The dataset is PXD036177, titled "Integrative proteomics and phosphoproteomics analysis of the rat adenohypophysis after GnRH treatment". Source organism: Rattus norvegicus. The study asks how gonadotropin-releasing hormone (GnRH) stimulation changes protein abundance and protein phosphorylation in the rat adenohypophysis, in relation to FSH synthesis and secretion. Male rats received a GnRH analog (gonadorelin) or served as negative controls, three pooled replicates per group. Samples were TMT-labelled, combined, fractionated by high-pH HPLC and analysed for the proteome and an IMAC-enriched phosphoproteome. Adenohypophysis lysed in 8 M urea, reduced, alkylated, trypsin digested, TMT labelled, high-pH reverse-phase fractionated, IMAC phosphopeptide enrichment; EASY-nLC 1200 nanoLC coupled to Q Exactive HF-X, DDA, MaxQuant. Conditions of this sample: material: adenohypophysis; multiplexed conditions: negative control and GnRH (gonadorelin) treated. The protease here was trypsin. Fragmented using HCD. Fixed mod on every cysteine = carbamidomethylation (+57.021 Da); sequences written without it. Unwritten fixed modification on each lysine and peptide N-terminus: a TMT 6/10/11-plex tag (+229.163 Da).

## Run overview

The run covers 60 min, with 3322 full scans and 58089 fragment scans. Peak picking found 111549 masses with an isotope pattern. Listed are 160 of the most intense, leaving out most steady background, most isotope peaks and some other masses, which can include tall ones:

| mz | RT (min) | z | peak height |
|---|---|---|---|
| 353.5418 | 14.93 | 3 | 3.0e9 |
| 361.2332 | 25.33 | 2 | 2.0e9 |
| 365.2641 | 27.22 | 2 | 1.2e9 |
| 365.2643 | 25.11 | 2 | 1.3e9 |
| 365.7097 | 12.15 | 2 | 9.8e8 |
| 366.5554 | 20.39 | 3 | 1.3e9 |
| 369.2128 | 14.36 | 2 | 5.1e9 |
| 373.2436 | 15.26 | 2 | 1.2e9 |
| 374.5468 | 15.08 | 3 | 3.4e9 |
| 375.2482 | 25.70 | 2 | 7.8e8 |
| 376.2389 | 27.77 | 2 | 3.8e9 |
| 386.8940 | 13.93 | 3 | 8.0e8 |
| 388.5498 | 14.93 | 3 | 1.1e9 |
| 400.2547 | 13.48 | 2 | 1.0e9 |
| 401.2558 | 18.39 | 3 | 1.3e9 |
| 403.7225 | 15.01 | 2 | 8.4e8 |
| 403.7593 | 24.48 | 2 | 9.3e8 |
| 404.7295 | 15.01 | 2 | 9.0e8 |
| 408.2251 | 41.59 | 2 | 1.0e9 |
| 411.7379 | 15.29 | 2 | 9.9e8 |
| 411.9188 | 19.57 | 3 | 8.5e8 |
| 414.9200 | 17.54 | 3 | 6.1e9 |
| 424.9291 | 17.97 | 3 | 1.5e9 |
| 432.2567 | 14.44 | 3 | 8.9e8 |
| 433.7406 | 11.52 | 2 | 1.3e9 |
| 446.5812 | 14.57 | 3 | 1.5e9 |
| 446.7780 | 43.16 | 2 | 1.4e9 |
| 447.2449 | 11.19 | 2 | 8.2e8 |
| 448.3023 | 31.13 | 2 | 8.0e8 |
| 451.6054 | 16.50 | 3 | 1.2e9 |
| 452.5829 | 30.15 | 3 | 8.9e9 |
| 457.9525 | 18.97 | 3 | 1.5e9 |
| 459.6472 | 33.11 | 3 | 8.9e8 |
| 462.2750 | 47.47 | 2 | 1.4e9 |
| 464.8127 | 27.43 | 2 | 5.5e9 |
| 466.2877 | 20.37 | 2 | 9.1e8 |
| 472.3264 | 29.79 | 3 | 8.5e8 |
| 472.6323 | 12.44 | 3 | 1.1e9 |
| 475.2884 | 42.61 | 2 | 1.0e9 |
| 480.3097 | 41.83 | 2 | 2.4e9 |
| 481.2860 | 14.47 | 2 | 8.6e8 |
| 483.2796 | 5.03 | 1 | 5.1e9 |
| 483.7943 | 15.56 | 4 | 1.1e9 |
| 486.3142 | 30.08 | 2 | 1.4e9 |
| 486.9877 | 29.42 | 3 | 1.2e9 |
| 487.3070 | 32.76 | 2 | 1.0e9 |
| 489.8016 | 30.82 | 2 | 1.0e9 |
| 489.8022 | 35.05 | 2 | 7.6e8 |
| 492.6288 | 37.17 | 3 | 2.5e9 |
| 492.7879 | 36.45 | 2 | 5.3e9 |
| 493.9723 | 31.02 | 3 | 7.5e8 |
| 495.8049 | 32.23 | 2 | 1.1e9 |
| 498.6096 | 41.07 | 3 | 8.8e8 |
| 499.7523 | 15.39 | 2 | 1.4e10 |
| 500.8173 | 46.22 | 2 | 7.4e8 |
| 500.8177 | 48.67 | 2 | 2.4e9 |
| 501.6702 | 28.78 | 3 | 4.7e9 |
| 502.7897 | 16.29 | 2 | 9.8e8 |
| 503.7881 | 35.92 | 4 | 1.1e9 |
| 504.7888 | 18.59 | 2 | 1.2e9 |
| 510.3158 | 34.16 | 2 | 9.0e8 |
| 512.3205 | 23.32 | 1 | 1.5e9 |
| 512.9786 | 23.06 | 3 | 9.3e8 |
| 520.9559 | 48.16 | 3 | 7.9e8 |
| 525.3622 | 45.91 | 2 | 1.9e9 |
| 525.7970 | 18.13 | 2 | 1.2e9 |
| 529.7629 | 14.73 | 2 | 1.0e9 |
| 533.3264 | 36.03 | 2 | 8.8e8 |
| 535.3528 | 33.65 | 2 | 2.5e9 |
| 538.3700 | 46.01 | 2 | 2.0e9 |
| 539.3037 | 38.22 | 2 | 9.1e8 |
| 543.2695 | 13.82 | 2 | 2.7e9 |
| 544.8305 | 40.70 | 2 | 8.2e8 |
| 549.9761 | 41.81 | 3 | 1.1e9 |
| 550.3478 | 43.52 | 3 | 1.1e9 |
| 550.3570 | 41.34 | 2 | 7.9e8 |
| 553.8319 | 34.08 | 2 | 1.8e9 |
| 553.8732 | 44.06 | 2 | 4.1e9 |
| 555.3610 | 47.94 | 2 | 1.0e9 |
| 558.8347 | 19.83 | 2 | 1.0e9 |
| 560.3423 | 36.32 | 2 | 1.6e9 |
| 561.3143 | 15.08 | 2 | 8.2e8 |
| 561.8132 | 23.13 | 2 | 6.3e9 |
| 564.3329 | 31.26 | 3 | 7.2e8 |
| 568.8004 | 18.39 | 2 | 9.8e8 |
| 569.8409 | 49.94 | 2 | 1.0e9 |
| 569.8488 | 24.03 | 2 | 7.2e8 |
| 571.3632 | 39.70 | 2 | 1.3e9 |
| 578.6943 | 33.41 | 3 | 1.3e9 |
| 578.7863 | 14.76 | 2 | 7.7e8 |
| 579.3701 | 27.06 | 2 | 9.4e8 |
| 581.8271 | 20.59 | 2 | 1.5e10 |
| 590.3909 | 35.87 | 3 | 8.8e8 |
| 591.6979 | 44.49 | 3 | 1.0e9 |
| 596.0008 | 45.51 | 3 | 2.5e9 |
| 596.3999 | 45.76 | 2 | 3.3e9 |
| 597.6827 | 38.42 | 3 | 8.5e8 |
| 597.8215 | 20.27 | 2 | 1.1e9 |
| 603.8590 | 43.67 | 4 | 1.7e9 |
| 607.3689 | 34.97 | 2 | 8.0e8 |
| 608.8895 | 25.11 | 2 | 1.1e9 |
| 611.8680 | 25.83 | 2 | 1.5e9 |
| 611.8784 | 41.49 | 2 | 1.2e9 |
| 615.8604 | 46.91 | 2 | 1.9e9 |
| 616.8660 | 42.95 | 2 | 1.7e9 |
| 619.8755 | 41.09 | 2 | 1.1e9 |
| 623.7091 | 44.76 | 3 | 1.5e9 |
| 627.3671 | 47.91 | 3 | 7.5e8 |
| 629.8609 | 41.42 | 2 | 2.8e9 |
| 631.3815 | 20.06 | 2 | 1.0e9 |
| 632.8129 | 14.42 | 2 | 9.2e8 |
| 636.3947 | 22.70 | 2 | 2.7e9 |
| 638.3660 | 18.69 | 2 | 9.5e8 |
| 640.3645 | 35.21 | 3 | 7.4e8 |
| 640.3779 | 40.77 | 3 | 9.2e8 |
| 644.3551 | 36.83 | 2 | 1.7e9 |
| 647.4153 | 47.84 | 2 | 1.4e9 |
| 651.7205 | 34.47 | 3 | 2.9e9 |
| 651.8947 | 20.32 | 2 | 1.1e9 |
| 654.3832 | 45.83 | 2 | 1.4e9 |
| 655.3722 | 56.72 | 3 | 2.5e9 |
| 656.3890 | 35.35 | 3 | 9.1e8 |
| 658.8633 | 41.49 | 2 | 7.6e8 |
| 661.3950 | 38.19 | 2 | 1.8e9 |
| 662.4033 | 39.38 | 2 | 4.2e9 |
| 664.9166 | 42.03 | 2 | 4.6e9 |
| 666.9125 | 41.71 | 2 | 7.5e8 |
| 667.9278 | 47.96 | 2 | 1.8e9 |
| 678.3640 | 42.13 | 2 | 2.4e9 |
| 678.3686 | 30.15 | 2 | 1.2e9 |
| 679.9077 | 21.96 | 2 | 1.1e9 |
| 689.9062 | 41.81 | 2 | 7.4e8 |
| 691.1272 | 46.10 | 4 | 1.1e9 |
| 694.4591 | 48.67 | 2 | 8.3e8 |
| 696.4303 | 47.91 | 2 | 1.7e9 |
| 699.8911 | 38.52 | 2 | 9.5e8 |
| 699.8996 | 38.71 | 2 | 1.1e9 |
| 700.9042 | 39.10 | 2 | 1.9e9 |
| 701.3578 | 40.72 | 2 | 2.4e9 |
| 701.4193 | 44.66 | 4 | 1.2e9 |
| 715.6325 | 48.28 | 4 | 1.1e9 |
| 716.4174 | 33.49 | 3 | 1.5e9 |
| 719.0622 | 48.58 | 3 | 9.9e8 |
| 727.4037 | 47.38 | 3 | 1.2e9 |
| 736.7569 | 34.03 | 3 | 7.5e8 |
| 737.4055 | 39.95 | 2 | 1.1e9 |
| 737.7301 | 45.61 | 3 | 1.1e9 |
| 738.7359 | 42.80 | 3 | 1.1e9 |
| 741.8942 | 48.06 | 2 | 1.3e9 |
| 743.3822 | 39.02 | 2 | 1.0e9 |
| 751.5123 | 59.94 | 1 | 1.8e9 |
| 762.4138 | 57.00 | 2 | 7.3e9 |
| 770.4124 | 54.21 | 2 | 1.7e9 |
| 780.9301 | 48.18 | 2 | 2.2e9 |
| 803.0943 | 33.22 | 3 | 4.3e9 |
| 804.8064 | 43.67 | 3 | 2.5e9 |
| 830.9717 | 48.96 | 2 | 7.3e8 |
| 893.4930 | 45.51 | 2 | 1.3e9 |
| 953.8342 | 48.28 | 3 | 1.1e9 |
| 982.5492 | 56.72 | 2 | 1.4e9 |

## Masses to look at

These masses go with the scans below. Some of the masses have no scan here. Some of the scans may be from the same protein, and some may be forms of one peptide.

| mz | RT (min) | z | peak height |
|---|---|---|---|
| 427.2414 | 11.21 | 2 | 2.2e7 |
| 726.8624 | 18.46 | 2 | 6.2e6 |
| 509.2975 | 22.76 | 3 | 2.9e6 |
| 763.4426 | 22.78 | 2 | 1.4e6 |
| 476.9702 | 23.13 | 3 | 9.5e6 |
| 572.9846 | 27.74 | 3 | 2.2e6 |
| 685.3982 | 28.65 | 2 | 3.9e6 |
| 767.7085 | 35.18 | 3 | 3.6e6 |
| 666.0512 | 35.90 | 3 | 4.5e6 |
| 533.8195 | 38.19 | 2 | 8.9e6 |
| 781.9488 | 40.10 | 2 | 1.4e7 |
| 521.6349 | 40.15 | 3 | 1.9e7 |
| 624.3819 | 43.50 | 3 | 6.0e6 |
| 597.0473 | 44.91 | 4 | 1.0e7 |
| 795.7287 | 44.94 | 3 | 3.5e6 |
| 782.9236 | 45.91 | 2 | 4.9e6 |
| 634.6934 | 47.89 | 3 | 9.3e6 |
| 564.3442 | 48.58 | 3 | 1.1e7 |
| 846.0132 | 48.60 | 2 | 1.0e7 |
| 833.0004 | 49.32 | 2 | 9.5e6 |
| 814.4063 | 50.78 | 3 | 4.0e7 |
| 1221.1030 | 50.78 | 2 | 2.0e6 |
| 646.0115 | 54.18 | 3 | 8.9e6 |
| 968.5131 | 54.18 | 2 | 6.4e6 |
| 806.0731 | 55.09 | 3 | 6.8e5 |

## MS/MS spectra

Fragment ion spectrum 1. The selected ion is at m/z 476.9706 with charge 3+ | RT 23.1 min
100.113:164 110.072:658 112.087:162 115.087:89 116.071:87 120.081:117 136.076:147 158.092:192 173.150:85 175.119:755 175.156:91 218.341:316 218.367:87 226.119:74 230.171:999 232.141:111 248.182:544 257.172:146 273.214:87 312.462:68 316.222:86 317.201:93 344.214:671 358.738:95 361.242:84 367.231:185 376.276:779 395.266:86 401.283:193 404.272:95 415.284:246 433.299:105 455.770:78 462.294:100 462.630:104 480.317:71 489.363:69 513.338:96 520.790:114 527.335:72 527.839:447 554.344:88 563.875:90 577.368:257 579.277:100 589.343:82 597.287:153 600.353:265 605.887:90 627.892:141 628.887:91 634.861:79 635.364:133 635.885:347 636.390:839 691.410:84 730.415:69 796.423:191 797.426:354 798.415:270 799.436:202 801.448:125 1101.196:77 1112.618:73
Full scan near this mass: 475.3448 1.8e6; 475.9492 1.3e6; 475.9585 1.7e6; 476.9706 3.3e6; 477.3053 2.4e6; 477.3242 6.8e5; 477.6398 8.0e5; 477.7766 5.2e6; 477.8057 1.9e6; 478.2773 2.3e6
Peptide candidates:
1. EKLPQVTR (95%)
From: Actin-like protein 6A (Actl6a, Q4KM87)
Ions assigned: 230.17 [intact tag], 175.12 [y(1)], 527.84 [b(5)^2], 600.35 [y(5)], 577.37 [b(6)^2], 415.28 [b(3)^2], 158.09 [y(1)-NH3], 112.09 [imm R-NH3], 627.89 [b(7)^2], 358.74 [b(2)^2], 527.34 [y(7)-NH3^2]

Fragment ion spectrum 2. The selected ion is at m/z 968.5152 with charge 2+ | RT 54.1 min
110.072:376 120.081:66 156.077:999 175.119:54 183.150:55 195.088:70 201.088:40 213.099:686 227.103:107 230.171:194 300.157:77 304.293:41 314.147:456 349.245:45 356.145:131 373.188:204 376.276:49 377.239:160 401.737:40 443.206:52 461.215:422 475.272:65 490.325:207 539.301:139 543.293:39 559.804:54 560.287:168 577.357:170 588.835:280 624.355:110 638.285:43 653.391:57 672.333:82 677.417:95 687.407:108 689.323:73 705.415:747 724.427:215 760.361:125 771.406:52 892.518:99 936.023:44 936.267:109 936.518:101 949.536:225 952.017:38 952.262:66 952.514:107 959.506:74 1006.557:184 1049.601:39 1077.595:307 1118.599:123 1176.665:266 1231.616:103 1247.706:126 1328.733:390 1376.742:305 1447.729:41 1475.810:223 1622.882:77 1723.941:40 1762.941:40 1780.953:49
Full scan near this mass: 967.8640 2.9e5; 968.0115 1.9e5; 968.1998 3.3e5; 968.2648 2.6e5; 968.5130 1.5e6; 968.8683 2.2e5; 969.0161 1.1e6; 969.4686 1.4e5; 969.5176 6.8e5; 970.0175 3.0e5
Peptide candidates:
1. FLSQPFQVAEVFTGH (99%)
From: ATP synthase F(1) complex catalytic subunit beta, mitochondrial (Atp5f1b, P10719)
Ions assigned: 156.08 [y(1)], 705.42 [b(4)], 213.10 [y(2)], 314.15 [y(3)], 461.22 [y(4)], 110.07 [imm H], 1077.60 [b(7)], 1376.74 [b(10)], 1176.67 [b(8)], 949.54 [b(6)], 1475.81 [b(11)], 490.33 [b(2)], 373.19 [int. QPF], 230.17 [intact tag], 577.36 [b(3)], 560.29 [y(5)], 377.24 [b(1)], 1247.71 [b(9)], 760.36 [y(7)], 687.41 [b(4)-H2O], 1231.62 [y(11)], 677.42 [a(4)], 672.33 [int. PFQVAE], 300.16 [int. VAE], 1622.88 [b(12)], 959.51 [parent-H2O^2], 689.32 [y(6)], 195.09 [y(2)-H2O], 120.08 [imm F], 443.21 [y(4)-H2O], 1780.95 [b(14)], 349.25 [a(1)], 1723.94 [b(13)], 201.09 [int. AE], 1762.94 [b(14)-H2O], 543.29 [int. PFQVA], 1049.60 [a(7)]

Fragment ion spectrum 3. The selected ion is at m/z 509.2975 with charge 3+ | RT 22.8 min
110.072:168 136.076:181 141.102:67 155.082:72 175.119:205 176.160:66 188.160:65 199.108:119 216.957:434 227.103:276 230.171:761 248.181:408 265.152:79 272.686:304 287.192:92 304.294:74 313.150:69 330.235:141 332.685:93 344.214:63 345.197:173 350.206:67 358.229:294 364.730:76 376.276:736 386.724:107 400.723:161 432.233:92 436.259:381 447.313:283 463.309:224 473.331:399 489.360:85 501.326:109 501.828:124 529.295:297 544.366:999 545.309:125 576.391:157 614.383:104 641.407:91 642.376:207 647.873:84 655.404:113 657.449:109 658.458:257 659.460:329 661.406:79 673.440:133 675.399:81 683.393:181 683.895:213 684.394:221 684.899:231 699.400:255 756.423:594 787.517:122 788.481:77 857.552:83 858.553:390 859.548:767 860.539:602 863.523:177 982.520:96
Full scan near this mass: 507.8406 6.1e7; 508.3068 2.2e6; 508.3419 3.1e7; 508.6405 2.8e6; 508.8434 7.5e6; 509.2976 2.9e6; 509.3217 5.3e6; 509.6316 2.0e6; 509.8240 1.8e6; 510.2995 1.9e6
Peptide candidates:
1. NQGLGGPEPAK (99%)
From: Microtubule-associated protein 6 (Map6, Q63560)
Ions assigned: 544.37 [y(3)], 230.17 [intact tag], 376.28 [y(1)], 756.42 [b(6)], 272.69 [y(3)^2], 529.30 [b(3)], 447.31 [y(2)], 699.40 [b(5)], 642.38 [b(4)], 655.40 [y(4)-H2O], 614.38 [a(4)], 982.52 [b(8)], 344.21 [b(1)]

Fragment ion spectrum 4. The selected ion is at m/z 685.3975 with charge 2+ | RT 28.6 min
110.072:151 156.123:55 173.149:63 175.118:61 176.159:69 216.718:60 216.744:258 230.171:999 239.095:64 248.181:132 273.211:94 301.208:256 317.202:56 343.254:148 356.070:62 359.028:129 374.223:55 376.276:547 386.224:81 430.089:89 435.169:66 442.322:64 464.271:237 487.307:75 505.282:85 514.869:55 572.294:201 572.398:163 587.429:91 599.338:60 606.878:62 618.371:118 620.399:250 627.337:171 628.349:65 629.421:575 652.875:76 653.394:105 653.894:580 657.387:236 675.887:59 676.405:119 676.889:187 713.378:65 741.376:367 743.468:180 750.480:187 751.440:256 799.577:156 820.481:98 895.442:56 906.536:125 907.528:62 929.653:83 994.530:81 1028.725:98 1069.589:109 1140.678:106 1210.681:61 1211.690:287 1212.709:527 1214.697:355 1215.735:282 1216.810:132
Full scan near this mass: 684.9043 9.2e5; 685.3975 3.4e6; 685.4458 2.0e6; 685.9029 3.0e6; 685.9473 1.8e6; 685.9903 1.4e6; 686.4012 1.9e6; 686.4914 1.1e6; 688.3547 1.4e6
Peptide candidates:
1. AYYNPGVK (99%)
From: Disintegrin and metalloproteinase domain-containing protein 17 (Adam17, Q9Z1K9)
Ions assigned: 230.17 [intact tag], 629.42 [y(4)], 376.28 [y(1)], 741.38 [b(4)], 301.21 [b(1)], 464.27 [b(2)], 676.89 [parent-NH3^2], 743.47 [y(5)], 627.34 [b(3)], 906.54 [y(6)], 676.41 [parent-H2O^2], 1069.59 [y(7)], 273.21 [a(1)], 994.53 [b(7)], 599.34 [a(3)], 895.44 [b(6)]

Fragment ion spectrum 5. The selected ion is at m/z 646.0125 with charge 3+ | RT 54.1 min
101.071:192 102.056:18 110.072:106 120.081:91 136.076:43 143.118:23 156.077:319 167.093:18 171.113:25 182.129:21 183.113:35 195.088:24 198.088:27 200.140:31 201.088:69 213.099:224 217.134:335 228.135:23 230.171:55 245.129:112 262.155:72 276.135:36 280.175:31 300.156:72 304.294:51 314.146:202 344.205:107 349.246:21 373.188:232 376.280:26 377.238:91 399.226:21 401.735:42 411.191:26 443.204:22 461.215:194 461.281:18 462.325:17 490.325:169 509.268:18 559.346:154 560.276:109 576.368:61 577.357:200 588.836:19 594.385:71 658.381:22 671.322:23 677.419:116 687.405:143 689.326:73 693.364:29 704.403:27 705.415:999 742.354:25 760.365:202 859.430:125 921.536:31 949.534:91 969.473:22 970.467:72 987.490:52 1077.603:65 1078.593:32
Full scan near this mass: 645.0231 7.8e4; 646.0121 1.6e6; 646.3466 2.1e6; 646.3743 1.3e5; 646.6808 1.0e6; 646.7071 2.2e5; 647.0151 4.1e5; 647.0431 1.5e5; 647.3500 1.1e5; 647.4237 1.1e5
Same neutral mass as scan 2, at another charge and at about the same time. The peaks in common include that scan's b(6), b(7), y(1), y(2), y(3), y(4), y(6) and y(7).
Peptide candidates:
1. FLSQPFQVAEVFTGH (99%)
From: ATP synthase F(1) complex catalytic subunit beta, mitochondrial (Atp5f1b, P10719)
Ions assigned: 705.42 [b(4)], 217.13 [int. PF-CO], 156.08 [y(1)], 373.19 [int. QPF], 213.10 [y(2)], 760.37 [y(7)], 314.15 [y(3)], 577.36 [b(3)], 461.22 [y(4)], 101.07 [imm Q], 490.33 [b(2)], 559.35 [b(3)-H2O], 687.41 [b(4)-H2O], 859.43 [y(8)], 677.42 [a(4)], 245.13 [int. PF], 110.07 [imm H], 120.08 [imm F], 377.24 [b(1)], 949.53 [b(6)], 689.33 [y(6)], 300.16 [int. VAE], 970.47 [y(9)-NH3], 201.09 [int. AE], 1077.60 [b(7)], 230.17 [intact tag], 987.49 [y(9)], 276.14 [int. FQ], 200.14 [int. QV-CO], 921.54 [a(6)], 171.11 [int. VA], 742.35 [y(7)-H2O], 195.09 [y(2)-H2O], 228.14 [int. QV], 671.32 [y(6)-H2O], 143.12 [int. VA-CO], 443.20 [y(4)-H2O], 969.47 [y(9)-H2O], 399.23 [int. VAEV], 349.25 [a(1)], 102.06 [imm E], 462.33 [a(2)]

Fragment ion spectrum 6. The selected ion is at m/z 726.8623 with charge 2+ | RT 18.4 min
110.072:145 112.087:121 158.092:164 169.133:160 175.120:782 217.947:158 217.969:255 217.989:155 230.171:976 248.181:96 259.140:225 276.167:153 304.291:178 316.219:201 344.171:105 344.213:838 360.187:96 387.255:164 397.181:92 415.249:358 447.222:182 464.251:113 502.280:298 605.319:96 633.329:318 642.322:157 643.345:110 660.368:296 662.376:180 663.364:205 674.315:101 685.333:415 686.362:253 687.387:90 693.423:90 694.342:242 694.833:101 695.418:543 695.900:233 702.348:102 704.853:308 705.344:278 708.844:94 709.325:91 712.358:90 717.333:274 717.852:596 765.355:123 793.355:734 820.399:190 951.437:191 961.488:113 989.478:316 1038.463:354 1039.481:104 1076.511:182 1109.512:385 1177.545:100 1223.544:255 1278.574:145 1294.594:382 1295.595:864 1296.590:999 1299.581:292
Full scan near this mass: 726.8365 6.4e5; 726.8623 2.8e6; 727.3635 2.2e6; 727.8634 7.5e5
Peptide candidates:
1. NASMCPVSTTR (99%)
From: Caspase-7 (Casp7, A6JI19)
Ions assigned: 230.17 [intact tag], 344.21 [b(1)], 175.12 [y(1)], 793.36 [b(5)], 717.85 [parent-H2O^2], 1109.51 [y(10)], 415.25 [b(2)], 1038.46 [y(9)], 633.33 [b(4)], 989.48 [b(7)], 502.28 [b(3)], 660.37 [y(6)], 259.14 [y(2)-NH3], 316.22 [a(1)], 951.44 [y(8)], 820.40 [y(7)], 447.22 [y(4)-NH3], 1076.51 [b(8)], 158.09 [y(1)-NH3], 387.26 [a(2)], 276.17 [y(2)], 765.36 [a(5)], 112.09 [imm R-NH3], 464.25 [y(4)], 961.49 [a(7)], 643.35 [y(6)-NH3], 1177.55 [b(9)], 360.19 [y(3)-NH3]

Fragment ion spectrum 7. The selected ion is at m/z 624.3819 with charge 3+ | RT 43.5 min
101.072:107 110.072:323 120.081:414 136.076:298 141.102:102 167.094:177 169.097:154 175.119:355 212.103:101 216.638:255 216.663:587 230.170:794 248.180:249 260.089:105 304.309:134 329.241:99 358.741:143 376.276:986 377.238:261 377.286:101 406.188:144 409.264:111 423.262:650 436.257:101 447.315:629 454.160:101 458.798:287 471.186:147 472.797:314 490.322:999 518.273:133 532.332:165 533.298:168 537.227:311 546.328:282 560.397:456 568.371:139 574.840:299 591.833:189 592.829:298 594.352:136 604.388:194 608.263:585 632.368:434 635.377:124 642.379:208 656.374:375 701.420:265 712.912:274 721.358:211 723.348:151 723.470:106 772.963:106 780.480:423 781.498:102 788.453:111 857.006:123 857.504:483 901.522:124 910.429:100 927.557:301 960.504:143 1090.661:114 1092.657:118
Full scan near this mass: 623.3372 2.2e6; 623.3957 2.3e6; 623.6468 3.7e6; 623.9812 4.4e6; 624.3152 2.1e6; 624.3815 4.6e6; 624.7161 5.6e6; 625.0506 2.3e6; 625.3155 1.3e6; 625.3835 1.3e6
Peptide candidates:
1. KEEVFGYLAK (99%)
From: Mediator complex subunit 12 (Med12, A0A096MKF8)
Ions assigned: 376.28 [y(1)], 230.17 [intact tag], 423.26 [b(3)^2], 447.32 [y(2)], 560.40 [y(3)], 780.48 [y(5)], 120.08 [imm F], 656.37 [b(7)^2], 472.80 [b(4)^2], 927.56 [y(6)], 574.84 [b(6)^2], 136.08 [imm Y], 546.33 [b(5)^2], 712.91 [b(8)^2], 358.74 [b(2)^2], 723.47 [y(4)]
Likely co-fragmented peptide: FLPNSGDSTLAMCAR/3 at m/z 623.65, with 175.12 [y(1)], 406.19 [y(3)], 490.32 [b(2)], 537.23 [y(4)], 608.26 [y(5)], 701.42 [b(4)], 788.45 [b(5)], 960.50 [b(7)]

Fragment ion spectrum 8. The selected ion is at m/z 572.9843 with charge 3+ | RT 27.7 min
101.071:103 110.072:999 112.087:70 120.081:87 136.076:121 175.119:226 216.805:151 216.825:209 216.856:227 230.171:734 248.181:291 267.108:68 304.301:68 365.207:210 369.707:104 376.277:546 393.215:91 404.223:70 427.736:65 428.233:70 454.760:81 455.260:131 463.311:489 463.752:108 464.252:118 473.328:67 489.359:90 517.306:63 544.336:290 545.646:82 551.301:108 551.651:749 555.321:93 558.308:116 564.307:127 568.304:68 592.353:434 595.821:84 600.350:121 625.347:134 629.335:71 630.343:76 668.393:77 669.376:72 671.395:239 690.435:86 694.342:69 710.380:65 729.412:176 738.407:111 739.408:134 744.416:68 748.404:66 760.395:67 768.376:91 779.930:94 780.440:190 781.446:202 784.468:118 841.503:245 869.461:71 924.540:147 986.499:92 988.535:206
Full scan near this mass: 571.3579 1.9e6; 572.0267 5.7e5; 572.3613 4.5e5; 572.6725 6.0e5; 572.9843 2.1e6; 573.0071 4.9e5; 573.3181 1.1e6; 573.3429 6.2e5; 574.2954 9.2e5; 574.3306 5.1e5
Peptide candidates:
1. LQEALGM(ox)HESK (99%)
From: ATP-dependent RNA helicase DHX30 (Dhx30, Q5BJS0)
Ions assigned: 110.07 [imm H], 551.65 [parent-CH4SO^3], 230.17 [intact tag], 376.28 [y(1)], 463.31 [y(2)], 592.35 [y(3)], 841.50 [b(6)], 671.40 [b(4)], 365.21 [y(4)^2], 988.54 [b(7)], 729.41 [y(4)], 924.54 [b(7)-CH4SO], 600.35 [b(3)], 784.47 [b(5)], 101.07 [imm Q]

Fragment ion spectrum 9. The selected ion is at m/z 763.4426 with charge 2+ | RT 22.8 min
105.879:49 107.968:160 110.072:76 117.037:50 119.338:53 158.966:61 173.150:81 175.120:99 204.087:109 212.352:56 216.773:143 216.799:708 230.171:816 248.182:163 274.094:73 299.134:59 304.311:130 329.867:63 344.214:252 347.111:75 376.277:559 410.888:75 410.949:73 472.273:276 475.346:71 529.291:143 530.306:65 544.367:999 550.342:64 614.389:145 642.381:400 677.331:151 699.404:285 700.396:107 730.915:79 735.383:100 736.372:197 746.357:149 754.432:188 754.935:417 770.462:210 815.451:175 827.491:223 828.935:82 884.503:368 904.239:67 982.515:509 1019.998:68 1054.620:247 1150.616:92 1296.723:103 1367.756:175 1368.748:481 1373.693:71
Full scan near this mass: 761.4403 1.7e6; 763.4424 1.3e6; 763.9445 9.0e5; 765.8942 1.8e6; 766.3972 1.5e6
The same neutral mass as scan 3, at another charge and at about the same time. Recurring here: scan 3's b(1), b(3), b(4), b(5), b(8), y(1) and y(3).
Peptide candidates:
1. NQGLGGPEPAK (99%)
From: Microtubule-associated protein 6 (Map6, Q63560)
Ions assigned: 544.37 [y(3)], 230.17 [intact tag], 376.28 [y(1)], 982.52 [b(8)], 754.94 [parent-NH3^2], 642.38 [b(4)], 884.50 [y(7)], 699.40 [b(5)], 472.27 [b(2)], 344.21 [b(1)], 1054.62 [y(9)], 827.49 [y(6)], 770.46 [y(5)], 754.43 [parent-H2O^2], 614.39 [a(4)], 529.29 [b(3)], 1150.62 [b(10)]

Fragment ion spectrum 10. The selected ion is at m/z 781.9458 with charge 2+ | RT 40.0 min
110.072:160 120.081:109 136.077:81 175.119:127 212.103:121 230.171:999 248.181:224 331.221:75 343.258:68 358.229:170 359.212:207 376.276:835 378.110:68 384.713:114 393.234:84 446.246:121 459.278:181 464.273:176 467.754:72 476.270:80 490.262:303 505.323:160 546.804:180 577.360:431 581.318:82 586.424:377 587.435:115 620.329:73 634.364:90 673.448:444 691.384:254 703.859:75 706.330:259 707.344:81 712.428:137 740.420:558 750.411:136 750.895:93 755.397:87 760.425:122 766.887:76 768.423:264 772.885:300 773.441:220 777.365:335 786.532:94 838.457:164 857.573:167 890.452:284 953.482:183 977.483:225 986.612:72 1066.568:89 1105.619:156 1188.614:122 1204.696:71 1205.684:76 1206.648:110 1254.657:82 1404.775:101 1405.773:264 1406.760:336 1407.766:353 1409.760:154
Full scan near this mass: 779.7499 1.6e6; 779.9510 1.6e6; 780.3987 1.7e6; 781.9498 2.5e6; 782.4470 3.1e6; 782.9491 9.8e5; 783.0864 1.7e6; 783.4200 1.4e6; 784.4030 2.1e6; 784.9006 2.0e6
Peptide candidates:
1. ESMEAISPLK (99%)
From: Actin-like protein 6A (Actl6a, Q4KM87)
Ions assigned: 230.17 [intact tag], 376.28 [y(1)], 673.45 [y(4)], 777.37 [b(5)], 890.45 [b(6)], 706.33 [b(4)], 977.48 [b(7)], 773.44 [parent-NH3^2], 359.21 [b(1)], 857.57 [y(6)], 446.25 [b(2)], 786.53 [y(5)], 331.22 [a(1)], 986.61 [y(7)], 1204.70 [y(9)]

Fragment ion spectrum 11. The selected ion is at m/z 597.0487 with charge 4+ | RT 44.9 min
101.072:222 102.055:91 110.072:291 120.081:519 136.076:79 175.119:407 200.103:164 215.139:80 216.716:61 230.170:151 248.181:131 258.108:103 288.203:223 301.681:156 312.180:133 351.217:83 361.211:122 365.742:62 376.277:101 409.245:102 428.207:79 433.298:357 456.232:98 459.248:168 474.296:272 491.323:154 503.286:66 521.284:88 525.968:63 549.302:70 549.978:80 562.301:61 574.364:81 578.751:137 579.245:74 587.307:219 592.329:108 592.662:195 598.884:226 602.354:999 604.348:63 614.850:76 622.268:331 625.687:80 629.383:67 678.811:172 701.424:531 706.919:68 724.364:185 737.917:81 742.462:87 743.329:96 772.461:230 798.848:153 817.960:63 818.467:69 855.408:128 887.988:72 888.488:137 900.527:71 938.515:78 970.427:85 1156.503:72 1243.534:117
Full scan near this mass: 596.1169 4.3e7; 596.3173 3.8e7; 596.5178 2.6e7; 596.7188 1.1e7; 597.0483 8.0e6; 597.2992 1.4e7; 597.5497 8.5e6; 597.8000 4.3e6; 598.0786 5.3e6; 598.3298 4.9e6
Peptide candidates:
1. MLQVAQELSGEDMHQFHR (99%)
From: Translin-associated protein X (Tsnax, Q9JHB5)
Ions assigned: 602.35 [b(3)], 701.42 [b(4)], 120.08 [imm F], 175.12 [y(1)], 622.27 [y(10)^2], 110.07 [imm H], 474.30 [b(2)], 772.46 [b(5)], 101.07 [imm Q], 587.31 [y(4)], 724.36 [y(5)], 678.81 [y(11)^2], 459.25 [y(3)], 200.10 [int. AQ], 798.85 [y(13)-NH3^2], 230.17 [intact tag], 578.75 [y(9)^2], 312.18 [y(2)], 855.41 [y(6)], 361.21 [b(1)], 1243.53 [y(10)], 258.11 [int. QE], 743.33 [y(12)^2], 102.06 [imm E], 970.43 [y(7)], 574.36 [a(3)], 428.21 [y(6)^2], 1156.50 [y(9)], 900.53 [b(6)]

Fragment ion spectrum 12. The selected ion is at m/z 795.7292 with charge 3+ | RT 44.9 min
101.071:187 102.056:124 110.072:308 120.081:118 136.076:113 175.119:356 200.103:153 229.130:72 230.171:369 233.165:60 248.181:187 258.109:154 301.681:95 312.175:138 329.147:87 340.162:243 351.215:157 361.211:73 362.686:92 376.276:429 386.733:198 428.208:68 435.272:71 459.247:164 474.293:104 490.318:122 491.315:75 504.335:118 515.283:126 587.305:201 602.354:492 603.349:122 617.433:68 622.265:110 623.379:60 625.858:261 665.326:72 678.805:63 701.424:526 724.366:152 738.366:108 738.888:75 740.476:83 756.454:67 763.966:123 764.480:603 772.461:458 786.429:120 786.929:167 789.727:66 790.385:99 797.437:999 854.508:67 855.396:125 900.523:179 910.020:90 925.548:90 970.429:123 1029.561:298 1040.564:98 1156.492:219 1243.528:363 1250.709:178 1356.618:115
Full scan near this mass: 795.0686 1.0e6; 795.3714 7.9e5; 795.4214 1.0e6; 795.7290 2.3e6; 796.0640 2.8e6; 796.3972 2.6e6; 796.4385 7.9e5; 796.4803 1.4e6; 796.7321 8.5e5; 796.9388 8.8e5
Same neutral mass as scan 11, at another charge and at about the same time. The peaks in common include scan 11's y(5), y(6), y(6)^2, y(7), y(9), y(10), y(10)^2 and y(11)^2.
Peptide candidates:
1. MLQVAQELSGEDMHQFHR (99%)
From: Translin-associated protein X (Tsnax, Q9JHB5)
Ions assigned: 701.42 [b(4)], 602.35 [b(3)], 772.46 [b(5)], 230.17 [intact tag], 1243.53 [y(10)], 175.12 [y(1)], 110.07 [imm H], 1029.56 [b(7)], 1156.49 [y(9)], 587.31 [y(4)], 101.07 [imm Q], 900.52 [b(6)], 459.25 [y(3)], 258.11 [int. QE], 200.10 [int. AQ], 724.37 [y(5)], 312.18 [y(2)], 855.40 [y(6)], 102.06 [imm E], 970.43 [y(7)], 120.08 [imm F], 1356.62 [y(11)], 622.27 [y(10)^2], 474.29 [b(2)], 362.69 [y(5)^2], 329.15 [int. AQE], 361.21 [b(1)], 428.21 [y(6)^2], 789.73 [parent-H2O^3], 678.81 [y(11)^2]

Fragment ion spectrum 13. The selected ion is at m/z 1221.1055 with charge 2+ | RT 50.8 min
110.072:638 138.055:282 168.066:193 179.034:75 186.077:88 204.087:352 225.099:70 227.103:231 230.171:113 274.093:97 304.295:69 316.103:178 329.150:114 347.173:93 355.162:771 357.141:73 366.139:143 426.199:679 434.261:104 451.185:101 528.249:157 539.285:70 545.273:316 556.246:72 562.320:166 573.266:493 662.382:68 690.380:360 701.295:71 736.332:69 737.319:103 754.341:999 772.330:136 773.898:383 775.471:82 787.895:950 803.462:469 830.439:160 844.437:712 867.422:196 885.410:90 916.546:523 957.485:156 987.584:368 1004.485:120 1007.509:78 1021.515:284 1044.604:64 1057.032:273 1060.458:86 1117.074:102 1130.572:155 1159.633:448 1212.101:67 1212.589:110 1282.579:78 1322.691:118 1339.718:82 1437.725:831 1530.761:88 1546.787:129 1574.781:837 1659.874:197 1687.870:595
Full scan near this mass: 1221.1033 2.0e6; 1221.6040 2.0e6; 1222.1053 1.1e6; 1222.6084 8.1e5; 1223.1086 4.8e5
Peptide candidates:
1. GFQQILAGDYDHLPEQAFY (99%)
From: ATP synthase F(1) complex catalytic subunit beta, mitochondrial (Atp5f1b, P10719)
Ions assigned: 754.34 [y(6)], 787.90 [b(12)^2], 1574.78 [b(12)], 1437.73 [b(11)], 355.16 [int. PEQ], 844.44 [b(13)^2], 426.20 [int. PEQA], 110.07 [imm H], 1687.87 [b(13)], 916.55 [b(6)], 573.27 [int. PEQAF], 803.46 [b(5)], 1159.63 [b(9)], 987.58 [b(7)], 690.38 [b(4)], 1021.52 [b(16)^2], 1057.03 [b(17)^2], 227.10 [int. PE], 1659.87 [a(13)], 867.42 [y(7)], 562.32 [b(3)], 528.25 [y(4)], 957.49 [b(15)^2], 1130.57 [b(18)^2], 1546.79 [a(12)], 1004.49 [y(8)], 1322.69 [b(10)], 329.15 [y(2)], 230.17 [intact tag], 1212.59 [parent-NH3^2], 434.26 [b(2)], 737.32 [y(6)-NH3], 347.17 [int. QAF], 775.47 [a(5)], 1282.58 [y(10)], 736.33 [y(6)-H2O], 662.38 [a(4)], 1212.10 [parent-H2O^2], 1044.60 [b(8)]

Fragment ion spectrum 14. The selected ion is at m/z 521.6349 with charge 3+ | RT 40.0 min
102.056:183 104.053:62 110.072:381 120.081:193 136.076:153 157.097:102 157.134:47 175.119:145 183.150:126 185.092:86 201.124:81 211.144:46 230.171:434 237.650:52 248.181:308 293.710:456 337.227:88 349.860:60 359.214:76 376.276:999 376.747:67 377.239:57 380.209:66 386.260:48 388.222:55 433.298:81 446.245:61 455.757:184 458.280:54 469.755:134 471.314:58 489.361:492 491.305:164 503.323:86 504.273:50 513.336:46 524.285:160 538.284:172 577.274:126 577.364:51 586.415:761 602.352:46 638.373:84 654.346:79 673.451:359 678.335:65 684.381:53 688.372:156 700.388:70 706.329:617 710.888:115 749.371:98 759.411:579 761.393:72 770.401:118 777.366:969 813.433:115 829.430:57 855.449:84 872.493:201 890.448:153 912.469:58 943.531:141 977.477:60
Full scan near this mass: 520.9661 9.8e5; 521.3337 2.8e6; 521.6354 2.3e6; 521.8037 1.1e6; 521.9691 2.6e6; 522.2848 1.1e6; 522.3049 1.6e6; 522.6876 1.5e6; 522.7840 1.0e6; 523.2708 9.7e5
The same neutral mass as scan 10, at another charge and at about the same time. Recurring here: that scan's b(1), b(2), b(4), b(5), b(6), b(7), y(1) and y(4).
Peptide candidates:
1. ESMEAISPLK (99%)
From: Actin-like protein 6A (Actl6a, Q4KM87)
Ions assigned: 376.28 [y(1)], 777.37 [b(5)], 586.42 [y(3)], 706.33 [b(4)], 489.36 [y(2)], 293.71 [y(3)^2], 230.17 [intact tag], 673.45 [y(4)], 102.06 [imm E], 890.45 [b(6)], 183.15 [int. PL-CO], 157.10 [int. SP-CO], 749.37 [a(5)], 337.23 [y(4)^2], 185.09 [int. SP], 201.12 [int. IS], 359.21 [b(1)], 678.34 [a(4)], 104.05 [imm M], 446.25 [b(2)], 977.48 [b(7)], 211.14 [int. PL]

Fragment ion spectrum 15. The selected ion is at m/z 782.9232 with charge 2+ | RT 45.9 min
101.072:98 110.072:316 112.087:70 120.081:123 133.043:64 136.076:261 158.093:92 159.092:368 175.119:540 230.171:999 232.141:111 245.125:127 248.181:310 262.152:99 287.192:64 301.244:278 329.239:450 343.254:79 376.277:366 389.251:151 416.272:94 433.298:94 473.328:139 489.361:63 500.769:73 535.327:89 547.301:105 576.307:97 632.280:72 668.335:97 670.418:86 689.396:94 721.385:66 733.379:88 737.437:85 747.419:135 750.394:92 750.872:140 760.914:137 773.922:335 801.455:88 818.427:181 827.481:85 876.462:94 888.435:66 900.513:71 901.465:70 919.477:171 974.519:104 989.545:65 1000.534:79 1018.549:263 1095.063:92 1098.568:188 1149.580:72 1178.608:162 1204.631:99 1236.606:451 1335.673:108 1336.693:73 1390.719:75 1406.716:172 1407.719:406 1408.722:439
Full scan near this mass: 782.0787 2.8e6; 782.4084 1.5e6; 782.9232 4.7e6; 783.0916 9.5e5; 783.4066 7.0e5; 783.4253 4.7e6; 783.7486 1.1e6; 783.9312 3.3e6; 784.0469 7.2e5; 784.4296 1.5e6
Peptide candidates:
1. VSCLETVWVSR (99%)
From: ATP-dependent RNA helicase DHX30 (Dhx30, Q5BJS0)
Ions assigned: 230.17 [intact tag], 175.12 [y(1)], 1236.61 [y(10)], 329.24 [b(1)], 159.09 [imm W], 773.92 [parent-H2O^2], 301.24 [a(1)], 1018.55 [b(7)], 818.43 [b(5)], 919.48 [b(6)], 747.42 [y(6)], 245.13 [y(2)-NH3], 547.30 [y(4)], 1204.63 [b(8)], 262.15 [y(2)], 576.31 [b(3)], 416.27 [b(2)], 689.40 [b(4)], 876.46 [y(7)], 158.09 [y(1)-NH3], 1000.53 [b(7)-H2O], 1390.72 [b(10)], 1149.58 [y(9)], 112.09 [imm R-NH3], 901.47 [b(6)-H2O], 989.55 [y(8)], 133.04 [imm C(cam)]

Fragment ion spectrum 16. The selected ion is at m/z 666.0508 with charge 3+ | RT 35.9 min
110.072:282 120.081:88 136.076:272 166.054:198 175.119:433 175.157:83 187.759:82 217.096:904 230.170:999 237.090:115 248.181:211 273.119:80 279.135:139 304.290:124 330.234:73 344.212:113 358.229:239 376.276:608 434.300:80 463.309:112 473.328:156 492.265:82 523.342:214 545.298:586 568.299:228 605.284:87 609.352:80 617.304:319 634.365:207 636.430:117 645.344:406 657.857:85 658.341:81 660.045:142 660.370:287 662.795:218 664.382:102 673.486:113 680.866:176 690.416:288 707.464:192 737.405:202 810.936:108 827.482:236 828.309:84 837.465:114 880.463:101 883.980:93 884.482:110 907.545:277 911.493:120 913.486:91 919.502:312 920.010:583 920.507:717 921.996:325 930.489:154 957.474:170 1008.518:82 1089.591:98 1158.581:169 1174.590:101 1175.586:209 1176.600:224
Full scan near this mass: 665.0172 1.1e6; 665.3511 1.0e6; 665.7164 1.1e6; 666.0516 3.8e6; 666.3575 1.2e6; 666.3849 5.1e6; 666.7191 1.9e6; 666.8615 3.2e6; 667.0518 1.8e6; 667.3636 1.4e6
Peptide candidates:
1. NGTDKDAEALFK (99%)
From: Caspase-7 (Casp7, A6JI19)
Ions assigned: 230.17 [intact tag], 376.28 [y(1)], 545.30 [b(6)^2], 645.34 [b(8)^2], 617.30 [b(4)], 690.42 [y(8)^2], 660.37 [parent-NH3^3], 907.55 [y(6)], 523.34 [y(2)], 737.41 [b(10)^2], 707.46 [y(4)], 680.87 [b(9)^2], 660.05 [parent-H2O^3], 636.43 [y(3)], 344.21 [b(1)], 810.94 [b(11)^2], 1089.59 [b(6)], 120.08 [imm F]

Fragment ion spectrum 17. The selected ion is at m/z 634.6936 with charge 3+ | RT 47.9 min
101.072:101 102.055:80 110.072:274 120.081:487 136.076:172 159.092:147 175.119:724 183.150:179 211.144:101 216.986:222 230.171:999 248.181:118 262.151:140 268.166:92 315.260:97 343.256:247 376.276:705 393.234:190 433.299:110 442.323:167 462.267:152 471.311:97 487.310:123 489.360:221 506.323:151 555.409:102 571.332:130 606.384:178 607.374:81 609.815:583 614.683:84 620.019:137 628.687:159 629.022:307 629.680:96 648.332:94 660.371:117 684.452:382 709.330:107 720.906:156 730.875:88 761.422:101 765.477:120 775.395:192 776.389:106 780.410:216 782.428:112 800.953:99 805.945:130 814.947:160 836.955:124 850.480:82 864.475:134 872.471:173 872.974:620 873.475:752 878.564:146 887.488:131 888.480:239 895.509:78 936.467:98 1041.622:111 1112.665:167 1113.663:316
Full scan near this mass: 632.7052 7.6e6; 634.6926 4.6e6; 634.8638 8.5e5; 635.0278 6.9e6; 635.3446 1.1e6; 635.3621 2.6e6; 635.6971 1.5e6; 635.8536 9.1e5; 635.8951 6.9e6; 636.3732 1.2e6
Peptide candidates: none found

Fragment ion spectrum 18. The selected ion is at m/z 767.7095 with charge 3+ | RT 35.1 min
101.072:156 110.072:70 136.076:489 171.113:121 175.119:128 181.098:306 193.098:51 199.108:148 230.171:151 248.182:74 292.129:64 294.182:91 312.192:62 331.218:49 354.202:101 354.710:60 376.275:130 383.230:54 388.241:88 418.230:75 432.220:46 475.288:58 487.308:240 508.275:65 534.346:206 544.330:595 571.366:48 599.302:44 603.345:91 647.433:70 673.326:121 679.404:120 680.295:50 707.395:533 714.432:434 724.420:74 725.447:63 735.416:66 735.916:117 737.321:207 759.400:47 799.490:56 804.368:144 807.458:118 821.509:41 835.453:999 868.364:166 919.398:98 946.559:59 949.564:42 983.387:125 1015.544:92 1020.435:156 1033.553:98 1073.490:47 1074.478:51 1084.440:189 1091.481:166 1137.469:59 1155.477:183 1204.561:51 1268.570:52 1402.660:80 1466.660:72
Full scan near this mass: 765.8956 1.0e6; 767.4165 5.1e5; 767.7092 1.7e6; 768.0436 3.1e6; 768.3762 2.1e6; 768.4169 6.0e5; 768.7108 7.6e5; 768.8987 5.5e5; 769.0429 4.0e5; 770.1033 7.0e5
Peptide candidates:
1. SAVGYQPTLATDMGTM(ox)QER (98%)
From: ATP synthase F(1) complex catalytic subunit beta, mitochondrial (Atp5f1b, P10719)
Ions assigned: 835.45 [b(6)], 544.33 [b(4)], 707.40 [b(5)], 136.08 [imm Y], 181.10 [int. PT-H2O], 487.31 [b(3)], 737.32 [y(6)], 1084.44 [y(9)], 1155.48 [y(10)], 1091.48 [y(10)-CH4SO], 868.36 [y(7)], 101.07 [imm Q], 230.17 [intact tag], 199.11 [int. PT], 804.37 [y(7)-CH4SO], 175.12 [y(1)], 983.39 [y(8)], 673.33 [y(6)-CH4SO], 171.11 [int. AV], 807.46 [a(6)], 1033.55 [b(8)], 919.40 [y(8)-CH4SO], 1015.54 [b(8)-H2O], 294.18 [int. PTL-H2O], 388.24 [b(2)], 1402.66 [y(13)-CH4SO], 1466.66 [y(13)], 292.13 [int. YQ], 312.19 [int. PTL], 1137.47 [y(10)-H2O], 383.23 [int. PTLA], 1268.57 [y(11)], 1204.56 [y(11)-CH4SO], 680.30 [y(5)], 432.22 [y(3)], 599.30 [int. PTLATD]

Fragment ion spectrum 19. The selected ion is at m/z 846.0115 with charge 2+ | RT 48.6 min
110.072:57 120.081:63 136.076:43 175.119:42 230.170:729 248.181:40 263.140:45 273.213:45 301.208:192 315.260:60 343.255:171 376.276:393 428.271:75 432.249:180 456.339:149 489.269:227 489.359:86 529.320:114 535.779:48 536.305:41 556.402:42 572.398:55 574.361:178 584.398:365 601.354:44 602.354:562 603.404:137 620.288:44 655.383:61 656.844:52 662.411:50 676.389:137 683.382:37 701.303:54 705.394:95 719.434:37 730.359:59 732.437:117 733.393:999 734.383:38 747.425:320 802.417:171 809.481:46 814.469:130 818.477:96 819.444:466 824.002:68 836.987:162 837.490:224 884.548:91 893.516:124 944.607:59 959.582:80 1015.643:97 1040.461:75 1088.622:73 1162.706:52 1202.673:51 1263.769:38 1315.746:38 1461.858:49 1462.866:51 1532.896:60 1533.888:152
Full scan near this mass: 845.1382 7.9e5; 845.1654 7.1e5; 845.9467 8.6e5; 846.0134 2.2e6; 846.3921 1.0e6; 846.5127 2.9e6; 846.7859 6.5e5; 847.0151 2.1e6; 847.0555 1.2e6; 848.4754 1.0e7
Peptide candidates:
1. PTTFAVIENLK (99%)
From: C1GALT1-specific chaperone 1 (C1galt1c1, Q499P3)
Ions assigned: 230.17 [intact tag], 376.28 [y(1)], 747.43 [b(5)], 837.49 [parent-NH3^2], 603.40 [y(3)], 676.39 [b(4)], 732.44 [y(4)], 529.32 [b(3)], 1015.64 [y(7)], 489.36 [y(2)], 959.58 [b(7)], 428.27 [b(2)], 1088.62 [b(8)], 120.08 [imm F], 944.61 [y(6)], 1162.71 [y(8)], 1202.67 [b(9)], 1315.75 [b(10)], 1263.77 [y(9)], 719.43 [a(5)]

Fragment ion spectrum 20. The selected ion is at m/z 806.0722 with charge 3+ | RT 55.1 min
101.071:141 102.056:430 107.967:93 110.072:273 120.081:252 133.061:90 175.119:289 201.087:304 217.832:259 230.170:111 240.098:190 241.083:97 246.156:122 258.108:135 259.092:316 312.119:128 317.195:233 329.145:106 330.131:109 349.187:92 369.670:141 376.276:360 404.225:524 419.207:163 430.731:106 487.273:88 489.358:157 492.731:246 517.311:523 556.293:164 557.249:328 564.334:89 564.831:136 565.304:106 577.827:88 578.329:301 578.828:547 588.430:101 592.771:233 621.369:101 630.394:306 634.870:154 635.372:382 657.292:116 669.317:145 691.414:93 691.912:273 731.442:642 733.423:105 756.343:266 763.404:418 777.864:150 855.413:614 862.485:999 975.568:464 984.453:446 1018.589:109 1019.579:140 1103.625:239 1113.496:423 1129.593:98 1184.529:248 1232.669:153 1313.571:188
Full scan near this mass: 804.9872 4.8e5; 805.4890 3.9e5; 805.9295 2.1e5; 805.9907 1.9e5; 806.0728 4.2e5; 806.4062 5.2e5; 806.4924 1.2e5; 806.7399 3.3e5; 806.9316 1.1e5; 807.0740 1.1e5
Peptide candidates:
1. EM(ox)YSVEEAEQLMTLISAAR (99%)
From: Protein O-GlcNAcase (Oga, Q8VIJ5)
Ions assigned: 862.49 [y(8)], 731.44 [y(7)], 855.41 [b(5)], 404.23 [y(4)], 517.31 [y(5)], 975.57 [y(9)], 984.45 [b(6)], 102.06 [imm E], 1113.50 [b(7)], 259.09 [int. EE], 630.39 [y(6)], 201.09 [int. EA], 175.12 [y(1)], 756.34 [b(4)], 1184.53 [b(8)], 1103.63 [y(10)], 317.20 [y(3)], 240.10 [int. EQ-H2O], 1313.57 [b(9)], 1232.67 [y(11)], 669.32 [b(3)], 101.07 [imm Q], 258.11 [int. EQ], 312.12 [int. EEA-H2O], 246.16 [y(2)], 230.17 [intact tag], 330.13 [int. EEA], 329.15 [int. AEQ], 241.08 [int. EE-H2O]

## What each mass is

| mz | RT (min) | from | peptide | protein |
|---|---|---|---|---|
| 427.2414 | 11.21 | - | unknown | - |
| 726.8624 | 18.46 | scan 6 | NASMCPVSTTR | Casp7 |
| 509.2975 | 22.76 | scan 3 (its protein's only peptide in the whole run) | NQGLGGPEPAK | Map6 (rests on one peptide) |
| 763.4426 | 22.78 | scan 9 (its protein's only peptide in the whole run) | NQGLGGPEPAK | Map6 (rests on one peptide) |
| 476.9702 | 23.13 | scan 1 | EKLPQVTR | Actl6a |
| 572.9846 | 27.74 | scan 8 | LQEALGM(ox)HESK | Dhx30 |
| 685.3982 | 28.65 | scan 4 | AYYNPGVK | Adam17 |
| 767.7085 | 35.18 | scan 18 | SAVGYQPTLATDMGTM(ox)QER | Atp5f1b |
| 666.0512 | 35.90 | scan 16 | NGTDKDAEALFK | Casp7 |
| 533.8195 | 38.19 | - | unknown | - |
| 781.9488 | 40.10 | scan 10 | ESMEAISPLK | Actl6a |
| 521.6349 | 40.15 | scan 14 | ESMEAISPLK | Actl6a |
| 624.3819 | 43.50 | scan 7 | KEEVFGYLAK | Med12 |
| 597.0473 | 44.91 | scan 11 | MLQVAQELSGEDMHQFHR | Tsnax |
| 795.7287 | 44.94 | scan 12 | MLQVAQELSGEDMHQFHR | Tsnax |
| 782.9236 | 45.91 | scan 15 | VSCLETVWVSR | Dhx30 |
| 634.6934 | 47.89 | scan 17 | unknown | - |
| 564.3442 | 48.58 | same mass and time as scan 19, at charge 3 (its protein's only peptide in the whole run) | PTTFAVIENLK | C1galt1c1 (rests on one peptide) |
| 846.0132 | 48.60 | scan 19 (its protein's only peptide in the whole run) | PTTFAVIENLK | C1galt1c1 (rests on one peptide) |
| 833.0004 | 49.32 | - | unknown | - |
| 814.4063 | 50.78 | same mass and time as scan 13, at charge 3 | GFQQILAGDYDHLPEQAFY | Atp5f1b |
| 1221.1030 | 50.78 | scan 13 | GFQQILAGDYDHLPEQAFY | Atp5f1b |
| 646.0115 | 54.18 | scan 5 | FLSQPFQVAEVFTGH | Atp5f1b |
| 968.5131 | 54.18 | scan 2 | FLSQPFQVAEVFTGH | Atp5f1b |
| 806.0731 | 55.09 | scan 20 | EM(ox)YSVEEAEQLMTLISAAR | Oga |

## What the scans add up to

- Scans 1, 10 and 14: 2 peptides of Actin-like protein 6A (Actl6a, Q4KM87). These scans cover residues 80-89 and 241-248 of its 429 residues.
- Scans 2, 5, 13 and 18: 3 peptides of ATP synthase F(1) complex catalytic subunit beta, mitochondrial (Atp5f1b, P10719). These scans cover residues 327-345, 463-477 and 490-508 of its 529 residues.
- Scans 6 and 16: 2 peptides of Caspase-7 (Casp7, A6JI19). These scans cover residues 42-52 and 88-99 of its 303 residues.
- Scans 8 and 15: 2 peptides of ATP-dependent RNA helicase DHX30 (Dhx30, Q5BJS0). These scans cover residues 688-698 and 763-773 of its 1194 residues.